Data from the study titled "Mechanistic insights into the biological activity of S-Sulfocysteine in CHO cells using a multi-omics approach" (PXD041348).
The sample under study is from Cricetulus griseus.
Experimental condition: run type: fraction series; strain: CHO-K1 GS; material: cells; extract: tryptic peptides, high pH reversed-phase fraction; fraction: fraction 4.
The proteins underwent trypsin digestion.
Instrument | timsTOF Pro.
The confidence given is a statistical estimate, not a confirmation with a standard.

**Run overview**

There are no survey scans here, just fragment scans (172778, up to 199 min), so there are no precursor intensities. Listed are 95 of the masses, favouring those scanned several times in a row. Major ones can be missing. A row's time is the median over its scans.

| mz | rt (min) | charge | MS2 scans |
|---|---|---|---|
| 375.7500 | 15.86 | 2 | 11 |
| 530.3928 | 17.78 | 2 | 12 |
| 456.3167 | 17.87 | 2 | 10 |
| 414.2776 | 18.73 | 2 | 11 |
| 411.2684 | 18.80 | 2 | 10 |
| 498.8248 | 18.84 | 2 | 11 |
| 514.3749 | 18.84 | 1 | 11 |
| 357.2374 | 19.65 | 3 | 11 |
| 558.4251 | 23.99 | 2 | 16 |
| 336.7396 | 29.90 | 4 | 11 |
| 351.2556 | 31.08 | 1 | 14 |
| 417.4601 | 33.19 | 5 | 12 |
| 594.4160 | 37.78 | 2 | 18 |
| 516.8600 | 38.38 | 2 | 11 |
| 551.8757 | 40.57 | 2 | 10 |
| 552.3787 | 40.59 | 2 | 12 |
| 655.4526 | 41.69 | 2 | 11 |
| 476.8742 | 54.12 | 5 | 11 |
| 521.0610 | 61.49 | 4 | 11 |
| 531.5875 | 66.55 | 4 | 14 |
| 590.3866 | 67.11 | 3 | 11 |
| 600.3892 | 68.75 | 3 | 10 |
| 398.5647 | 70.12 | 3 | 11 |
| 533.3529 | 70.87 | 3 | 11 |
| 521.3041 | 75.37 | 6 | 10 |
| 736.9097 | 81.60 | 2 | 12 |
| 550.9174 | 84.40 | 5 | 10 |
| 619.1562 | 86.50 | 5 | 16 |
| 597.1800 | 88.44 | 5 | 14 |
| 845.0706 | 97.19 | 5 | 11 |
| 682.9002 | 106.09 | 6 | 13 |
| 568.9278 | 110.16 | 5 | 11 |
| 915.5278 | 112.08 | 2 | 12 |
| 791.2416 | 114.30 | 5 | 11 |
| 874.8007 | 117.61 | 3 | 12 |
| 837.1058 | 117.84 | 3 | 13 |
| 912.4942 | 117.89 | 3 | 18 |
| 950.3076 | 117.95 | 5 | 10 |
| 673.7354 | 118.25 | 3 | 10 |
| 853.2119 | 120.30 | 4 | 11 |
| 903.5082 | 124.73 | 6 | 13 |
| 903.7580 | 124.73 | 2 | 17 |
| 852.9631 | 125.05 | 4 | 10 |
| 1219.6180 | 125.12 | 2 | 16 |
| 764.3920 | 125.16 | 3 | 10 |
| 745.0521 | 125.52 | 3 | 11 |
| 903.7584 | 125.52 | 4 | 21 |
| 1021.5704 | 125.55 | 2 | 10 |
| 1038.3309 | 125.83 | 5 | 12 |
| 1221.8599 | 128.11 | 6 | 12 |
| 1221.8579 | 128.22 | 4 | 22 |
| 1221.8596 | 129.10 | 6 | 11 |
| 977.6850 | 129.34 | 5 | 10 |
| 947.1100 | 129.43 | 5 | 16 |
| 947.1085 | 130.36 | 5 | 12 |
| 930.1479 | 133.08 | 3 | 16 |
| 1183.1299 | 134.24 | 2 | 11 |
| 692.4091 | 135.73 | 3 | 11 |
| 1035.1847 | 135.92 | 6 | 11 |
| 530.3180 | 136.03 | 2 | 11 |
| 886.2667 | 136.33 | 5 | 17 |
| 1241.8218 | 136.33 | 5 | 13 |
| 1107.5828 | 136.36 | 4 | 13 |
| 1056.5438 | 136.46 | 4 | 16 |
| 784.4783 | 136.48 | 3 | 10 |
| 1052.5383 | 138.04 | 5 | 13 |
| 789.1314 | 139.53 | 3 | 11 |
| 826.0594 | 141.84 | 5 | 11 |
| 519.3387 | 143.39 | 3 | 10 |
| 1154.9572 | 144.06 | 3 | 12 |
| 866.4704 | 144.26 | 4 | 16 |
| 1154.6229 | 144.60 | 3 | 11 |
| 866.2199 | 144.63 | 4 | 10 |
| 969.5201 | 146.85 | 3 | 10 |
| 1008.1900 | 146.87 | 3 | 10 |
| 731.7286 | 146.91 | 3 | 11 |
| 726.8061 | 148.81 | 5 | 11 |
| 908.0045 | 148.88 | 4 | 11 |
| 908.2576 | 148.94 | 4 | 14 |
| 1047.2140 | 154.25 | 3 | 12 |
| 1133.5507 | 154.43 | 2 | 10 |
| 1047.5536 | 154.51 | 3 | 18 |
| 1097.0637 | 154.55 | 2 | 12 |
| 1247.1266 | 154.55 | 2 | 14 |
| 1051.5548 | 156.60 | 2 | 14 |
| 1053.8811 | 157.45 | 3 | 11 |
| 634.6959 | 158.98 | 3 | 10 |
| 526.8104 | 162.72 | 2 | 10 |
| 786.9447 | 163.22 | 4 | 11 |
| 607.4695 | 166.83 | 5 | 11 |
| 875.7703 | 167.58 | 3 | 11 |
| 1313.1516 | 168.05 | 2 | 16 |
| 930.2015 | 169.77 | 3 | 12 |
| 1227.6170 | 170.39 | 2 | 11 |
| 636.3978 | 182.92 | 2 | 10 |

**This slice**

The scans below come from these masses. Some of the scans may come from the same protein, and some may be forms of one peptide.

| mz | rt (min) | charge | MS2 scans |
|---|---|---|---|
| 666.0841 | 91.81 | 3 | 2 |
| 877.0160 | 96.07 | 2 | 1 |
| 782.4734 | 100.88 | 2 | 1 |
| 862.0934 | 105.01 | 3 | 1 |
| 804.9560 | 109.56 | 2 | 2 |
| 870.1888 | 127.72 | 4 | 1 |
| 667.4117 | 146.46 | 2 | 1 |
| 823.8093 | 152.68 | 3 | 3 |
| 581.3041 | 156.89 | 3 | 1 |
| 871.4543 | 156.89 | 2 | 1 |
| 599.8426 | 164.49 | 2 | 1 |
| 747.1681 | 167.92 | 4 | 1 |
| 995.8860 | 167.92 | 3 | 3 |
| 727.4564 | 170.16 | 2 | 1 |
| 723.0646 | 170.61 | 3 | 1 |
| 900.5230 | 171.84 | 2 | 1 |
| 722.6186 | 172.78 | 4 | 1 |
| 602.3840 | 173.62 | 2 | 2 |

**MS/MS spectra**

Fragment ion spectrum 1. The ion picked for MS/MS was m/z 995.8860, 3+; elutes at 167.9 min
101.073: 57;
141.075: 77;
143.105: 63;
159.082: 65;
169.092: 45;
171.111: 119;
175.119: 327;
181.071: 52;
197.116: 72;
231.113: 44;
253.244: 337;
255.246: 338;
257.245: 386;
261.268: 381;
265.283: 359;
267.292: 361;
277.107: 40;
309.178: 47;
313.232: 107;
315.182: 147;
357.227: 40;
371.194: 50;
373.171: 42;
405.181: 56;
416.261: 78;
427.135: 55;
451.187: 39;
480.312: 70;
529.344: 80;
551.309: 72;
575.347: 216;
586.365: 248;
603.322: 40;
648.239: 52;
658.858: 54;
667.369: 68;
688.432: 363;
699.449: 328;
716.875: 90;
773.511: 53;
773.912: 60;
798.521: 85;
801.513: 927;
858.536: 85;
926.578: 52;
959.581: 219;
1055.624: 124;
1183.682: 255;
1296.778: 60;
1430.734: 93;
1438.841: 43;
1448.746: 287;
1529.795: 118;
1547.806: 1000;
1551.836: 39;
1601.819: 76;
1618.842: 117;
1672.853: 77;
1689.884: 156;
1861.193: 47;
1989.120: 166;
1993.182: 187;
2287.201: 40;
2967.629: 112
ID: [+304.2071]-AAQLIGTC[+57.0215]SQNVAAIQEQVLGLGALR, secure, 99%
Protein: Hsp70-binding protein 1 (LOC113837251, A0A3L7H5B7)
Fragment assignments: internal IG = 171.111, y1 = 175.119, internal IQE = 371.194, y4 = 416.261, y5 = 529.344, b3 = 575.347, y6 = 586.365, b4 = 688.432, y7 = 699.449, y8 = 798.521, b5 = 801.513, b6 = 858.536, y9 = 926.578, b7 = 959.581, y10 = 1055.624, y11 = 1183.682, y12 = 1296.778, b11-H2O = 1430.734, y14 = 1438.841, b11 = 1448.746, b12-H2O = 1529.795, b12 = 1547.806, b13-NH3 = 1601.819, b13 = 1618.842, b14-NH3 = 1672.853, b14 = 1689.884, b19 = 2287.201

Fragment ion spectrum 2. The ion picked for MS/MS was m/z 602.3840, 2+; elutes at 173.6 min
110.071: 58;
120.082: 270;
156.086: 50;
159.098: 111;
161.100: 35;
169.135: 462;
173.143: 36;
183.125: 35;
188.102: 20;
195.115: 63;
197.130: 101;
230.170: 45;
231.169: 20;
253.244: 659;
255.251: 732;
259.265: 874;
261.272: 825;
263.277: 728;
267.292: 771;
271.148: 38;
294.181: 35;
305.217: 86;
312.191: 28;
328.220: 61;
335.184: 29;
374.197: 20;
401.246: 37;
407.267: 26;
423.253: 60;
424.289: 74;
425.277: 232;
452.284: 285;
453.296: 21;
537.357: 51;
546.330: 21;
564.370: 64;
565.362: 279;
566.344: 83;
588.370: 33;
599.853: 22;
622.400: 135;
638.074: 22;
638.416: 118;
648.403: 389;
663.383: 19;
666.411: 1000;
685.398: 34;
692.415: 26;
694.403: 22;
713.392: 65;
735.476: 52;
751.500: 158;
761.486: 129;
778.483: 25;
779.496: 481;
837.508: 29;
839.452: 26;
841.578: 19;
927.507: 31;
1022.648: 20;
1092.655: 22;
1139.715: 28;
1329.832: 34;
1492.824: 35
ID: [+304.2071]-FLTLPPVL, secure, 99%
Protein: Ubiquitin carboxyl-terminal hydrolase 7 (Usp7, A0A8C2MFA7)
Fragment assignments: imm. F = 120.082, y2 = 231.169, internal PPV = 294.181, internal TLP = 312.191, y3 = 328.220, a1 = 424.289, y4 = 425.277, b1 = 452.284, b2 = 565.362, a3 = 638.416, b3-H2O = 648.403, b3 = 666.411, a4 = 751.500, b4-H2O = 761.486, b4 = 779.496

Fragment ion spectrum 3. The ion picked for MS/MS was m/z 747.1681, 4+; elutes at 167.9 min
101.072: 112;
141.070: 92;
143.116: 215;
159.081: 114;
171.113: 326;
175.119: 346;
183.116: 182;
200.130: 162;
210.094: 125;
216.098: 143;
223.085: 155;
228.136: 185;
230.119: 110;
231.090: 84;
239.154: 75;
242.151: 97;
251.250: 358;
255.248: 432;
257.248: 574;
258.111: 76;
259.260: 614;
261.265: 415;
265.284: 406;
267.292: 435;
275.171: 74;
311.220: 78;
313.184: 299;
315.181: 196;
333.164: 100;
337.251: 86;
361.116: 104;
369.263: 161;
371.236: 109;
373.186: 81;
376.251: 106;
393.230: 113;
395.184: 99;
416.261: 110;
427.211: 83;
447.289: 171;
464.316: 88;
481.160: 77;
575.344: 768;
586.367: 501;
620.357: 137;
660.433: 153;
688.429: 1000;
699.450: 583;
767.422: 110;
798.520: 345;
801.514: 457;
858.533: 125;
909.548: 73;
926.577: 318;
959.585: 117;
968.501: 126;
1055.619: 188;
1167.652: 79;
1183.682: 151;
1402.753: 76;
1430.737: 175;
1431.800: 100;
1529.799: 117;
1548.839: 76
The same neutral mass as scan 1, at another charge and at about the same time. The peaks in common include that scan's y1, y4, y6, y7, y8, y9, y10 and y11.
ID: [+304.2071]-AAQLIGTC[+57.0215]SQNVAAIQEQVLGLGALR, secure, 99%
Protein: Hsp70-binding protein 1 (LOC113837251, A0A3L7H5B7)
Fragment assignments: imm. Q = 101.072, internal IG-CO = 143.116, internal IG = 171.113, y1 = 175.119, internal SQ = 216.098, internal QV = 228.136, internal QL = 242.151, internal AQL = 313.184, b1 = 376.251, y4 = 416.261, b2 = 447.289, b3 = 575.344, y6 = 586.367, a4 = 660.433, b4 = 688.429, y7 = 699.450, y8 = 798.520, b5 = 801.514, b6 = 858.533, y9-NH3 = 909.548, y9 = 926.577, b7 = 959.585, y10 = 1055.619, y11 = 1183.682, b11-H2O = 1430.737, b12-H2O = 1529.799

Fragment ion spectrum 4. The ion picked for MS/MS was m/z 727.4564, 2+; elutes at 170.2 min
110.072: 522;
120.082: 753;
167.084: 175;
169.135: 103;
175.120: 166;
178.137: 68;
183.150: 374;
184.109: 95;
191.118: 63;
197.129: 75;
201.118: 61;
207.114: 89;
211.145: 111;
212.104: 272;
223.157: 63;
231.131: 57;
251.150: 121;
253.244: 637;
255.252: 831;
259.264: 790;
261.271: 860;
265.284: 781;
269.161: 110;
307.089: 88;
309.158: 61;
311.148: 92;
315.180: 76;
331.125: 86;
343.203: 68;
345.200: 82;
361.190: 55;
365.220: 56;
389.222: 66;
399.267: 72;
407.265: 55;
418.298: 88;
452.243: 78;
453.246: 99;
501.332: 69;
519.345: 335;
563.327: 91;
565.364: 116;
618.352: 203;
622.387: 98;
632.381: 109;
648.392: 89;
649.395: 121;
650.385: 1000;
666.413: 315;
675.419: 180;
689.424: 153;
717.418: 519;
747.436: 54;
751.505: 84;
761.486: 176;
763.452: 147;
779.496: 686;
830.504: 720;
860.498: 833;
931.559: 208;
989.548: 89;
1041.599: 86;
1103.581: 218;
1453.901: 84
ID: [+304.2071]-FLTLPPVLHL, uncertain, 45%
Protein: Ubiquitin carboxyl-terminal hydrolase 7 (Usp7, A0A8C2MFA7), if the peptide is right
Fragment assignments: imm. H = 110.072, imm. F = 120.082, y2-H2O = 251.150, y2 = 269.161, b2 = 565.364, b3-H2O = 648.392, b3 = 666.413, y6 = 675.419, a4 = 751.505, b4-H2O = 761.486, b4 = 779.496, prec = 1453.901

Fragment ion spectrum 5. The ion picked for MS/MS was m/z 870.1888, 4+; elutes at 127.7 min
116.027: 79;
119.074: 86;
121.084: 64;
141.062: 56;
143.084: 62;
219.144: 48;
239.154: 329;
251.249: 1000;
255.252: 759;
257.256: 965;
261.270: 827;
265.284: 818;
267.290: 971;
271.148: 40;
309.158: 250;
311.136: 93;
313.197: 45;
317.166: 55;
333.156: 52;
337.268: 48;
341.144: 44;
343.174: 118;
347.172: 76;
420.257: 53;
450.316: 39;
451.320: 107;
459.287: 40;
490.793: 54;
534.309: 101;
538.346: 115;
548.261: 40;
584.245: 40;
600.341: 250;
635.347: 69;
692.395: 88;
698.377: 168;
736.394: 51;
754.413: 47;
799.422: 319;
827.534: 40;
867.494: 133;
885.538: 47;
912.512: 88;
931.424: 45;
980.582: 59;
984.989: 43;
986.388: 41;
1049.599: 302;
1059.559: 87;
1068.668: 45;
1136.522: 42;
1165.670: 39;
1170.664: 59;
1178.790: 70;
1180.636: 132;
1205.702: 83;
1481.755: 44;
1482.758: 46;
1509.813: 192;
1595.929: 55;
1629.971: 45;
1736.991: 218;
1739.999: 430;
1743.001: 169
ID: [+304.2071]-HSAPGLLSMANSGPSTNGC[+57.0215]QFFITC[+57.0215]SK[+304.2071], probable, 90%
Protein: Peptidyl-prolyl cis-trans isomerase (LOC118239604, A0A8C2N0X8)
Fragment assignments: y1 = 451.320, b7^2 = 490.793, b8^2 = 534.309, y2 = 538.346, b3 = 600.341, b10^2 = 635.347, y3 = 698.377, b5-H2O = 736.394, b5 = 754.413, y4 = 799.422, b6 = 867.494, y5 = 912.512, b7 = 980.582, b8-H2O = 1049.599, y6 = 1059.559, b20^2 = 1136.522, b9-H2O = 1180.636

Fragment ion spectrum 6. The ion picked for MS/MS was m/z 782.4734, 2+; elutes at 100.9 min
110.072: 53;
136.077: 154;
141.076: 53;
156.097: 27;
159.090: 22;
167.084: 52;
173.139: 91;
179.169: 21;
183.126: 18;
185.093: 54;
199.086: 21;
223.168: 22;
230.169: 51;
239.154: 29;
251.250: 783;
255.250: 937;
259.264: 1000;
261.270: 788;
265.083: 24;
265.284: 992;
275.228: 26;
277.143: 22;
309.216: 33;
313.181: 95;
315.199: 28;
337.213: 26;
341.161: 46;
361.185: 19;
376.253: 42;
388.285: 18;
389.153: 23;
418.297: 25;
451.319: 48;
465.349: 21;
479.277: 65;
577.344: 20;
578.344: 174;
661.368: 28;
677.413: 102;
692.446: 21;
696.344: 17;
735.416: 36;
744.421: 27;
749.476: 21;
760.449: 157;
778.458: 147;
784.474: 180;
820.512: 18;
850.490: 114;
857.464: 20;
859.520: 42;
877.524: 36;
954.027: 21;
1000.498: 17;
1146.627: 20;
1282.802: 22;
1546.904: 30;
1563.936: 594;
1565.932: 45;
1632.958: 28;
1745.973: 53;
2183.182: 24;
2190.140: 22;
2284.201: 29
ID: [+304.2071]-LYYQQLK[+304.2071], favoured, 80%
Protein: Ubiquitin carboxyl-terminal hydrolase 7 (Usp7, A0A8C2MFA7), if the peptide is right
Fragment assignments: imm. Y = 136.077, b1 = 418.297, y1 = 451.319, y3 = 692.446, b3 = 744.421, y4 = 820.512, y6 = 1146.627, prec = 1563.936

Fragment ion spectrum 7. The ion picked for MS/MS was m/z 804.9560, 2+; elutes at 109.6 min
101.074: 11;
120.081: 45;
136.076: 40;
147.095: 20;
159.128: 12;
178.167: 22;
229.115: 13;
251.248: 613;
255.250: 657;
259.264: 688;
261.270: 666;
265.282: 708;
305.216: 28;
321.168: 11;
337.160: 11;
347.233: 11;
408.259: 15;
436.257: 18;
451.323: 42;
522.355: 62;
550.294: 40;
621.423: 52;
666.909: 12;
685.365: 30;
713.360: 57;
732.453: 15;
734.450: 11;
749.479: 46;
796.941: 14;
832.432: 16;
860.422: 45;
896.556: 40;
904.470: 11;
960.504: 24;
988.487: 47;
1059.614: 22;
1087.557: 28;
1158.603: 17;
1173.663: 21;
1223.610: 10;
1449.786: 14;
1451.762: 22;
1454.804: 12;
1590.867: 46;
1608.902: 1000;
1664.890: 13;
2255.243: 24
ID: [+304.2071]-MNYFQVAK[+304.2071], probable, 90%
Protein: Ubiquitin carboxyl-terminal hydrolase 7 (Usp7, A0A8C2MFA7)
Fragment assignments: imm. F = 120.081, imm. Y = 136.076, tag ion = 305.216, a1 = 408.259, b1 = 436.257, y1 = 451.323, y2 = 522.355, b2 = 550.294, y3 = 621.423, a3 = 685.365, b3 = 713.360, y4-NH3 = 732.453, y4 = 749.479, a4 = 832.432, b4 = 860.422, y5 = 896.556, b5 = 988.487, y6 = 1059.614, b6 = 1087.557, b7 = 1158.603, y7 = 1173.663, prec = 1608.902

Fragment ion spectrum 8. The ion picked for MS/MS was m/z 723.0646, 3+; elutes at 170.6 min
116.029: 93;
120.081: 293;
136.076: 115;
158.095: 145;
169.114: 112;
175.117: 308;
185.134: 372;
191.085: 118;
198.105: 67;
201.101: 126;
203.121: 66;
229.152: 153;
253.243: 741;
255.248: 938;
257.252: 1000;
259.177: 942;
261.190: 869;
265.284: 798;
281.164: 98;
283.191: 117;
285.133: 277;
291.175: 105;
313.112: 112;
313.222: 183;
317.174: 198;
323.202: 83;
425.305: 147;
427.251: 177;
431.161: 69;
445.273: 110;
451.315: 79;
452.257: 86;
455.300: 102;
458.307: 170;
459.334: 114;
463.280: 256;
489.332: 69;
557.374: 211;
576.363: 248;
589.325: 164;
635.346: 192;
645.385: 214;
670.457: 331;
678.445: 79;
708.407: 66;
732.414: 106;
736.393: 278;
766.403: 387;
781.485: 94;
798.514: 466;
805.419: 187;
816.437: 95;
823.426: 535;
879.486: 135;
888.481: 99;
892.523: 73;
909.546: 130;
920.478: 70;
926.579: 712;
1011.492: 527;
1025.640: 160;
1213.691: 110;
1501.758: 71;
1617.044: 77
ID: [+304.2071]-GTLC[+57.0215]SMGMVQQLVALVR, secure, 99%
Protein: Hsp70-binding protein 1 (LOC113837251, A0A3L7H5B7)
Fragment assignments: y1 = 175.117, b2-H2O = 445.273, y4 = 458.307, b2 = 463.280, y5 = 557.374, b3 = 576.363, y6 = 670.457, b4 = 736.393, y7-NH3 = 781.485, y7 = 798.514, b5-H2O = 805.419, b5 = 823.426, y8-NH3 = 909.546, y8 = 926.579, b7 = 1011.492, y9 = 1025.640, y11 = 1213.691

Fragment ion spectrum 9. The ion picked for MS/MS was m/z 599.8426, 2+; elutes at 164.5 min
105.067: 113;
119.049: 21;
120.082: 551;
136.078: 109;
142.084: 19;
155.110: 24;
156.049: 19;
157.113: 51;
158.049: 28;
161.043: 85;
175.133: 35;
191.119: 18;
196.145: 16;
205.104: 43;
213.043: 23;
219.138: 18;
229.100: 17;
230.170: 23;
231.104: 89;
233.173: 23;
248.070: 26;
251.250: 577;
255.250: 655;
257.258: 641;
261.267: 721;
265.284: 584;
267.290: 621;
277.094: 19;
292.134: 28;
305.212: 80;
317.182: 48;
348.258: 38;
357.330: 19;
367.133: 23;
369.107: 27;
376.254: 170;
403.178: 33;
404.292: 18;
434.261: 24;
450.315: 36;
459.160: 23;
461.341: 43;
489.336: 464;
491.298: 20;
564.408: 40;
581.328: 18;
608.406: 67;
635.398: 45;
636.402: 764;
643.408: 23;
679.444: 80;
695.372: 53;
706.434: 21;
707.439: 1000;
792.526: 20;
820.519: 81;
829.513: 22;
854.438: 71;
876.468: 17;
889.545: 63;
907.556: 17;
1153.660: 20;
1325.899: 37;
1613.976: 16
ID: [+304.2071]-ALFAISC[+57.0215]L, secure, 98%
Protein: Hsp70-binding protein 1 (LOC113837251, A0A3L7H5B7)
Fragment assignments: imm. F = 120.082, y2 = 292.134, tag ion = 305.212, a1 = 348.258, b1 = 376.254, a2 = 461.341, b2 = 489.336, a3 = 608.406, b3 = 636.402, a4 = 679.444, b4 = 707.439, a5 = 792.526, b5 = 820.519, b6-H2O = 889.545, b6 = 907.556

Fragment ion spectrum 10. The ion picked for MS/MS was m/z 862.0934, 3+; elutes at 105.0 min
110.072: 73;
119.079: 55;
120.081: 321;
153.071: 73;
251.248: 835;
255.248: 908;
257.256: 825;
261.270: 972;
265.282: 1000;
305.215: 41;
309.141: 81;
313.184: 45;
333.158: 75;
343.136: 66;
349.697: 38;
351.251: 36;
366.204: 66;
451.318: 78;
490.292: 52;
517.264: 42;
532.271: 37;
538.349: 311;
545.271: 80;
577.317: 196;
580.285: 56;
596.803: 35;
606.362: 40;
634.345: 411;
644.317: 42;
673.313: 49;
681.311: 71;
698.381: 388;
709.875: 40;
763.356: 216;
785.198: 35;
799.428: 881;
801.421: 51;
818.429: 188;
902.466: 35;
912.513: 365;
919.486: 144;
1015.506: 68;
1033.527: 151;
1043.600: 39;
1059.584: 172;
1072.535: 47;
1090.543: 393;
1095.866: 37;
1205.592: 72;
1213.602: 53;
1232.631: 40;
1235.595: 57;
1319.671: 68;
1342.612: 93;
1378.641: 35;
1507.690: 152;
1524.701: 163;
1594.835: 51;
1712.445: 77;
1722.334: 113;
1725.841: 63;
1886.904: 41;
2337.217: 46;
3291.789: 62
Relative to scan 5, this peptide measures about 893.47 Da lighter. Recurring here: that scan's y1, y2, y3, y4 and y5.
ID: [+304.2071]-ANSGPSTNGC[+57.0215]QFFITC[+57.0215]SK[+304.2071], secure, 99%
Protein: Peptidyl-prolyl cis-trans isomerase (LOC118239604, A0A8C2N0X8)
Fragment assignments: imm. F = 120.081, tag ion = 305.215, y3^2 = 349.697, y1 = 451.318, b2 = 490.292, y2 = 538.349, b3 = 577.317, b4 = 634.345, y3 = 698.381, y4 = 799.428, b6 = 818.429, b7-NH3 = 902.466, y5 = 912.513, b7 = 919.486, b8-H2O = 1015.506, b8 = 1033.527, y6 = 1059.584, b9-H2O = 1072.535, b9 = 1090.543, b11 = 1378.641, b12-H2O = 1507.690, b15 = 1886.904

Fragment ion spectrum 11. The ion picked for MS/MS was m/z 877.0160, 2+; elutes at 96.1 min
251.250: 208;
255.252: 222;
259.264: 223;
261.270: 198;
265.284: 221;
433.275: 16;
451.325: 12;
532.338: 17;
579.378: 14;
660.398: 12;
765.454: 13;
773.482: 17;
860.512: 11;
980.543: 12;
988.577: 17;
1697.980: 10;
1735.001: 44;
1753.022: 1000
ID: [+304.2071]-QVQLSQWQK[+304.2071], probable, 90%
Protein: Cytochrome c oxidase assembly factor 3 (LOC100761465, G3HLY8)
Fragment assignments: b1 = 433.275, y1 = 451.325, b2 = 532.338, y2 = 579.378, b3 = 660.398, y3 = 765.454, b4 = 773.482, b5 = 860.512, y5 = 980.543, b6 = 988.577, prec = 1753.022

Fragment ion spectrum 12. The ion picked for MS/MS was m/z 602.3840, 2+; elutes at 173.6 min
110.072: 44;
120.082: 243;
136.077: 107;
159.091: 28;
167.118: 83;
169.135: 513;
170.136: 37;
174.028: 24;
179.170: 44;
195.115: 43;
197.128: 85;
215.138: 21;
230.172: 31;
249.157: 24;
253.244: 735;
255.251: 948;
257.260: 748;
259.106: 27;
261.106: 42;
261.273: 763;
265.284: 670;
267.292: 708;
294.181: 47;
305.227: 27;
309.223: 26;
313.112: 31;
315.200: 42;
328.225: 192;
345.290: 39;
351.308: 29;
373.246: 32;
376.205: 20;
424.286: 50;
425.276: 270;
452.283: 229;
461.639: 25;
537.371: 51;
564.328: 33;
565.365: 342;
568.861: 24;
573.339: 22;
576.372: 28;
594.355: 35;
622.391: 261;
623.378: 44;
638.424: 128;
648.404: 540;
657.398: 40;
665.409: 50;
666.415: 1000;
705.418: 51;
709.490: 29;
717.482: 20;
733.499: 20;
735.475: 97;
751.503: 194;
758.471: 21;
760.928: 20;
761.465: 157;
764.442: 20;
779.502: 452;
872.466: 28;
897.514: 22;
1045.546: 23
Same precursor as scan 2 and at about the same time. Shared peaks include scan 2's b1, b2, b3, b4, y3 and y4.
ID: [+304.2071]-FLTLPPVL, probable, 95%
Protein: Ubiquitin carboxyl-terminal hydrolase 7 (Usp7, A0A8C2MFA7)
Fragment assignments: imm. F = 120.082, internal PPV = 294.181, y3 = 328.225, a1 = 424.286, y4 = 425.276, b1 = 452.283, a2 = 537.371, b2 = 565.365, a3 = 638.424, b3-H2O = 648.404, b3 = 666.415, a4 = 751.503, b4 = 779.502

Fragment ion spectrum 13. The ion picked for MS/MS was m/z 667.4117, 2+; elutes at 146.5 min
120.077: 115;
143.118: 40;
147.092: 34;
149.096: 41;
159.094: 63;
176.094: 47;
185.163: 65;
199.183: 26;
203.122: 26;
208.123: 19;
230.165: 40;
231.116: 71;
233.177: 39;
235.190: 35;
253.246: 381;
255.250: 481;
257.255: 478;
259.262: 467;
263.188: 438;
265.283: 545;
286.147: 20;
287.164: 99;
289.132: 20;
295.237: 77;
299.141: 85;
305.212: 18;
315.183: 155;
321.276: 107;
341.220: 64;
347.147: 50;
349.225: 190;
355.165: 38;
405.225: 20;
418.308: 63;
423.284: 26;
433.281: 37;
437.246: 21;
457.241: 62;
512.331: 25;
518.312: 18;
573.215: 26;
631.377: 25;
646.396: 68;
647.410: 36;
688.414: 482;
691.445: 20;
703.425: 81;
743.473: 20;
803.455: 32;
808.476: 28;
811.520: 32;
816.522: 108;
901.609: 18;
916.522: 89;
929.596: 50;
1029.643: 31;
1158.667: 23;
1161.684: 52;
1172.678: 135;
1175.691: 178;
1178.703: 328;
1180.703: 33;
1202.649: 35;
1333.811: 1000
ID: [+304.2071]-IIDGLLVMR, probable, 90%
Protein: Peptidyl-prolyl cis-trans isomerase (LOC118239604, A0A8C2N0X8)
Fragment assignments: y2-NH3 = 289.132, tag ion = 305.212, y3 = 405.225, y4 = 518.312, y6 = 688.414, b4 = 703.425, y7 = 803.455, b5 = 816.522, y8 = 916.522, b6 = 929.596, prec = 1333.811

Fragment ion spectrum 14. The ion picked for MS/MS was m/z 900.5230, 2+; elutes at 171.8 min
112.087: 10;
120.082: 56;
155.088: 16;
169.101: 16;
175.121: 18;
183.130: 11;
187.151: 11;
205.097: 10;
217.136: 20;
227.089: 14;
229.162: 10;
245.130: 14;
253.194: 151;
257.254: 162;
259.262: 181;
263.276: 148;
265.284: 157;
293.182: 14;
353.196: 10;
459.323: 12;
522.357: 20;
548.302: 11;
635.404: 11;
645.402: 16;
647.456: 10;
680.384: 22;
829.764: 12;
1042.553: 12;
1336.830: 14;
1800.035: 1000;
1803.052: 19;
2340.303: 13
ID: [+304.2071]-EVFGTFGIPFLLR, probable, 90%
Protein: Ubiquitin carboxyl-terminal hydrolase 7 (Usp7, A0A8C2MFA7)
Fragment assignments: imm. R-NH3 = 112.087, imm. F = 120.082, y1 = 175.121, y5 = 645.402, b3 = 680.384, b7 = 1042.553, prec = 1800.035

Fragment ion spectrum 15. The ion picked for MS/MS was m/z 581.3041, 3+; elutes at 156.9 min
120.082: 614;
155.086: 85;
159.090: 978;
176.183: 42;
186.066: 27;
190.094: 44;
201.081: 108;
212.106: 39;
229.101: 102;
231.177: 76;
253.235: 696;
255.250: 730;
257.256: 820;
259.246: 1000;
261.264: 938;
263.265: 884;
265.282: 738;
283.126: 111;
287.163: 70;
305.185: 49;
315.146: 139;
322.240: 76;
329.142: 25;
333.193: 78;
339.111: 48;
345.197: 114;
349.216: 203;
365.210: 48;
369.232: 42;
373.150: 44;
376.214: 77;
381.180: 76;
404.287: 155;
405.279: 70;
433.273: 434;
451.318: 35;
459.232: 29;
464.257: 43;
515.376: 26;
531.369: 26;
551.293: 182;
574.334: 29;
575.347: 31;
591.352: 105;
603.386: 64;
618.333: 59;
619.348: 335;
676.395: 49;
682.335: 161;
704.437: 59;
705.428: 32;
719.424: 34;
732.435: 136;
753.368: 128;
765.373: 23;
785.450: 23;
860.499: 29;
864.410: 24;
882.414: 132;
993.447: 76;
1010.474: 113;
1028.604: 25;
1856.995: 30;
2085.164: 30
ID: [+304.2071]-QWLQEAMSAAFR, secure, 99%
Protein: Hsp70-binding protein 1 (LOC113837251, A0A3L7H5B7)
Fragment assignments: imm. F = 120.082, imm. W = 159.090, a1 = 405.279, b1 = 433.273, y4 = 464.257, y5 = 551.293, a2 = 591.352, b2 = 619.348, y6 = 682.335, a3 = 704.437, b3 = 732.435, y7 = 753.368, b4 = 860.499, y8-H2O = 864.410, y8 = 882.414, y9-NH3 = 993.447, y9 = 1010.474

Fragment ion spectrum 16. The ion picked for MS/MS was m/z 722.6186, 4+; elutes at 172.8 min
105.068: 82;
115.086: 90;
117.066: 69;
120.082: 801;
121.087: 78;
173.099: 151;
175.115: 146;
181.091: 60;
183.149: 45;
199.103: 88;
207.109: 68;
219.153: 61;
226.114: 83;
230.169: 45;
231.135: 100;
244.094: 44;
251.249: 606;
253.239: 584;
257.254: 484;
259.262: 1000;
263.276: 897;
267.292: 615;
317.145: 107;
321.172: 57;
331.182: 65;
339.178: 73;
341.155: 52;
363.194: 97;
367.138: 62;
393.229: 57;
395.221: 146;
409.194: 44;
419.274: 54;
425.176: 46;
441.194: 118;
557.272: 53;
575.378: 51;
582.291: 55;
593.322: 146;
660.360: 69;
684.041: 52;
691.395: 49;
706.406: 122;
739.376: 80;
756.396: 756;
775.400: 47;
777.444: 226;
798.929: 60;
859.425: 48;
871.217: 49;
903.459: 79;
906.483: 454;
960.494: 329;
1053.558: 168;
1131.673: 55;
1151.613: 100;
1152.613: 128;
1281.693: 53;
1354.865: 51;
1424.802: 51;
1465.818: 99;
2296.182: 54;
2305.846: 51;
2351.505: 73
ID: [+304.2071]-NSSLAEFVQSLSQTMGFPQDQIR, probable, 90%
Protein: Ubiquitin carboxyl-terminal hydrolase 7 (Usp7, A0A8C2MFA7)
Fragment assignments: imm. F = 120.082, imm. F M+1 = 121.087, internal SQT = 317.145, y5-H2O^2 = 321.172, internal PQDQI = 582.291, b3 = 593.322, b4 = 706.406, y6-NH3 = 739.376, y6 = 756.396, b5 = 777.444, y15-H2O^2 = 859.425, y7 = 903.459, b6 = 906.483, y8 = 960.494, b7 = 1053.558, b8 = 1152.613

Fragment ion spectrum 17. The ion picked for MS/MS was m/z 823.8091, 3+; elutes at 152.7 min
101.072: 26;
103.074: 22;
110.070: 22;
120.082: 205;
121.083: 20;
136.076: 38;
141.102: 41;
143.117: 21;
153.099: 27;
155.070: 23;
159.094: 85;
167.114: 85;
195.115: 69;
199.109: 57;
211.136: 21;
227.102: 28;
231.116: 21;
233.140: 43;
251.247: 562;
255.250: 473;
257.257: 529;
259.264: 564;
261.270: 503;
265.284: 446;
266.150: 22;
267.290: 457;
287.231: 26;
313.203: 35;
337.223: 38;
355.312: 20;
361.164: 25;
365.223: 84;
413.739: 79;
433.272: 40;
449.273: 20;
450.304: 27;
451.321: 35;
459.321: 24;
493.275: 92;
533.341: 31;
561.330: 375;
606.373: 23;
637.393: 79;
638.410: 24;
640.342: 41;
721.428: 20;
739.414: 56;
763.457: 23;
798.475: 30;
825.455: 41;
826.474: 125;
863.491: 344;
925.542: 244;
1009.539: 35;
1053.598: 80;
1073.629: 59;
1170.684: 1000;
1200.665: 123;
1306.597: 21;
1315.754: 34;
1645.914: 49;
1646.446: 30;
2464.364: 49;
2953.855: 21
ID: [+304.2071]-QQPPAVQFVPPLPEWK[+304.2071], secure, 99%
Protein: Lysine-specific histone demethylase 1A (Kdm1a, A0A9J7FBJ8)
Fragment assignments: imm. Q = 101.072, imm. F = 120.082, imm. W = 159.094, internal PPA = 266.150, b1 = 433.272, y1 = 451.321, internal PPAVQ = 493.275, a2 = 533.341, b2 = 561.330, y2 = 637.393, internal PPAVQF = 640.342, a5 = 798.475, b5 = 826.474, y4 = 863.491, b6 = 925.542, b7 = 1053.598, y6 = 1073.629, y7 = 1170.684, b8 = 1200.665

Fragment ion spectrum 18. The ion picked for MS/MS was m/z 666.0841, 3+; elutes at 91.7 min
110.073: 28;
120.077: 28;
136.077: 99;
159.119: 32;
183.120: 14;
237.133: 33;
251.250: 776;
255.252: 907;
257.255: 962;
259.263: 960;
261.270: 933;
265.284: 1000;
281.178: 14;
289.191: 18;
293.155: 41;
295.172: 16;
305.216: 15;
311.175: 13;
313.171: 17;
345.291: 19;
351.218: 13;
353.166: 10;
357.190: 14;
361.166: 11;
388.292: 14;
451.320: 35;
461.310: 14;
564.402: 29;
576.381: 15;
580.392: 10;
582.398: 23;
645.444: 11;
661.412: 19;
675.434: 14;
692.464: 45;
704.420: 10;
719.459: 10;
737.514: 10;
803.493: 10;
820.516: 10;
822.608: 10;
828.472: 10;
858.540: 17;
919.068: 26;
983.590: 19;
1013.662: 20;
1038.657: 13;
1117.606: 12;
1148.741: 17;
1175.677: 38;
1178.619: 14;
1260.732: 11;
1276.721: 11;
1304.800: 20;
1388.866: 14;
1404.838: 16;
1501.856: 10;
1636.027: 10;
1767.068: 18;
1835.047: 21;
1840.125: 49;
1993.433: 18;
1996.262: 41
ID: [+304.2071]-K[+304.2071]LYYQQLK[+304.2071], probable, 90%
Protein: Ubiquitin carboxyl-terminal hydrolase 7 (Usp7, A0A8C2MFA7)
Fragment assignments: imm. Y = 136.077, tag ion = 305.216, y1 = 451.320, y2 = 564.402, y3-NH3 = 675.434, y3 = 692.464, b1 = 737.514, y4-NH3 = 803.493, y4 = 820.516, a2 = 822.608, y5 = 983.590, b3 = 1013.662, b5 = 1304.800

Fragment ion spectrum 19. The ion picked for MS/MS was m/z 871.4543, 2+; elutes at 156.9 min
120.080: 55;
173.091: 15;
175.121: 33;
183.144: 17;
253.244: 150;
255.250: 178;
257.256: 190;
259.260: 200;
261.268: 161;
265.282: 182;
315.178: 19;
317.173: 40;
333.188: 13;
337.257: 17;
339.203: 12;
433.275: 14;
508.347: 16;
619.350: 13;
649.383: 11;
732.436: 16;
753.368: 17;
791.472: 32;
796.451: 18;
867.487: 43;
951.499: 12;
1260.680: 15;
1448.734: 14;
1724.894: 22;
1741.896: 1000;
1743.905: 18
The same neutral mass as scan 15, in a different charge state and at about the same time. The peaks in common include scan 15's b1, b2, b3 and y7.
ID: [+304.2071]-QWLQEAMSAAFR, probable, 90%
Protein: Hsp70-binding protein 1 (LOC113837251, A0A3L7H5B7)
Fragment assignments: imm. F = 120.080, y1 = 175.121, b1 = 433.275, b2 = 619.350, b3 = 732.436, y7 = 753.368, prec = 1741.896
Probable co-eluting peptide: [+304.2071]-SVSAFAPIC[+57.0215]NPVLC[+57.0215]PWGK[+304.2071], charge 3, m/z 871.14; its peaks: b4 = 649.383, y4 = 791.472, b5 = 796.451, b6 = 867.487, y5 = 951.499

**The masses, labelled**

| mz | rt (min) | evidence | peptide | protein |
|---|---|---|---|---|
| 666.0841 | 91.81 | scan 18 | [+304.2071]-K[+304.2071]LYYQQLK[+304.2071] | Usp7 |
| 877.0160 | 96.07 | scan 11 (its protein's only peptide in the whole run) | [+304.2071]-QVQLSQWQK[+304.2071] | Cytochrome c oxidase assembly factor 3 (G3HLY8) (rests on one peptide) |
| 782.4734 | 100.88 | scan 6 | [+304.2071]-LYYQQLK[+304.2071] (uncertain) | Usp7, if the peptide is right |
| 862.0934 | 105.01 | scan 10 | [+304.2071]-ANSGPSTNGC[+57.0215]QFFITC[+57.0215]SK[+304.2071] | Peptidyl-prolyl cis-trans isomerase (A0A8C2N0X8) |
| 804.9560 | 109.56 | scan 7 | [+304.2071]-MNYFQVAK[+304.2071] | Usp7 |
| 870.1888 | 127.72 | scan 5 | [+304.2071]-HSAPGLLSMANSGPSTNGC[+57.0215]QFFITC[+57.0215]SK[+304.2071] | Peptidyl-prolyl cis-trans isomerase (A0A8C2N0X8) |
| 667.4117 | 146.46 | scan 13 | [+304.2071]-IIDGLLVMR | Peptidyl-prolyl cis-trans isomerase (A0A8C2N0X8) |
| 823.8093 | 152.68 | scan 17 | [+304.2071]-QQPPAVQFVPPLPEWK[+304.2071] | Kdm1a |
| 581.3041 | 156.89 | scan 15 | [+304.2071]-QWLQEAMSAAFR | Hsp70-binding protein 1 (A0A3L7H5B7) |
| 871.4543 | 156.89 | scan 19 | [+304.2071]-QWLQEAMSAAFR | Hsp70-binding protein 1 (A0A3L7H5B7) |
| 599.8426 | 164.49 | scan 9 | [+304.2071]-ALFAISC[+57.0215]L | Hsp70-binding protein 1 (A0A3L7H5B7) |
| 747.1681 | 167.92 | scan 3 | [+304.2071]-AAQLIGTC[+57.0215]SQNVAAIQEQVLGLGALR | Hsp70-binding protein 1 (A0A3L7H5B7) |
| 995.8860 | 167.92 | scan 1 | [+304.2071]-AAQLIGTC[+57.0215]SQNVAAIQEQVLGLGALR | Hsp70-binding protein 1 (A0A3L7H5B7) |
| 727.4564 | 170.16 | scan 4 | [+304.2071]-FLTLPPVLHL (only a guess) | Usp7, if the peptide is right |
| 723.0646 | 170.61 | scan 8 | [+304.2071]-GTLC[+57.0215]SMGMVQQLVALVR | Hsp70-binding protein 1 (A0A3L7H5B7) |
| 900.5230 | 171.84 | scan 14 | [+304.2071]-EVFGTFGIPFLLR | Usp7 |
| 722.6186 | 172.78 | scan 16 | [+304.2071]-NSSLAEFVQSLSQTMGFPQDQIR | Usp7 |
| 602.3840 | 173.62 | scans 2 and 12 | [+304.2071]-FLTLPPVL | Usp7 |

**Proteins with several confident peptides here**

- Scans 1, 3, 8, 9, 15 and 19: 4 peptides of Hsp70-binding protein 1 (LOC113837251, A0A3L7H5B7). These scans cover residues 71-82, 163-188, 206-213 and 264-280 of its 357 residues.
- Scans 2, 7, 12, 14, 16 and 18: 5 peptides of Ubiquitin carboxyl-terminal hydrolase 7 (Usp7, A0A8C2MFA7). These scans cover residues 422-429, 626-648, 844-851, 902-909 and 1025-1037 of its 1129 residues. Scans 4 and 6 may belong here too.
- Scans 5, 10 and 13: 3 peptides of Peptidyl-prolyl cis-trans isomerase (LOC118239604, A0A8C2N0X8). These scans cover residues 104-130 and 144-152 of its 177 residues.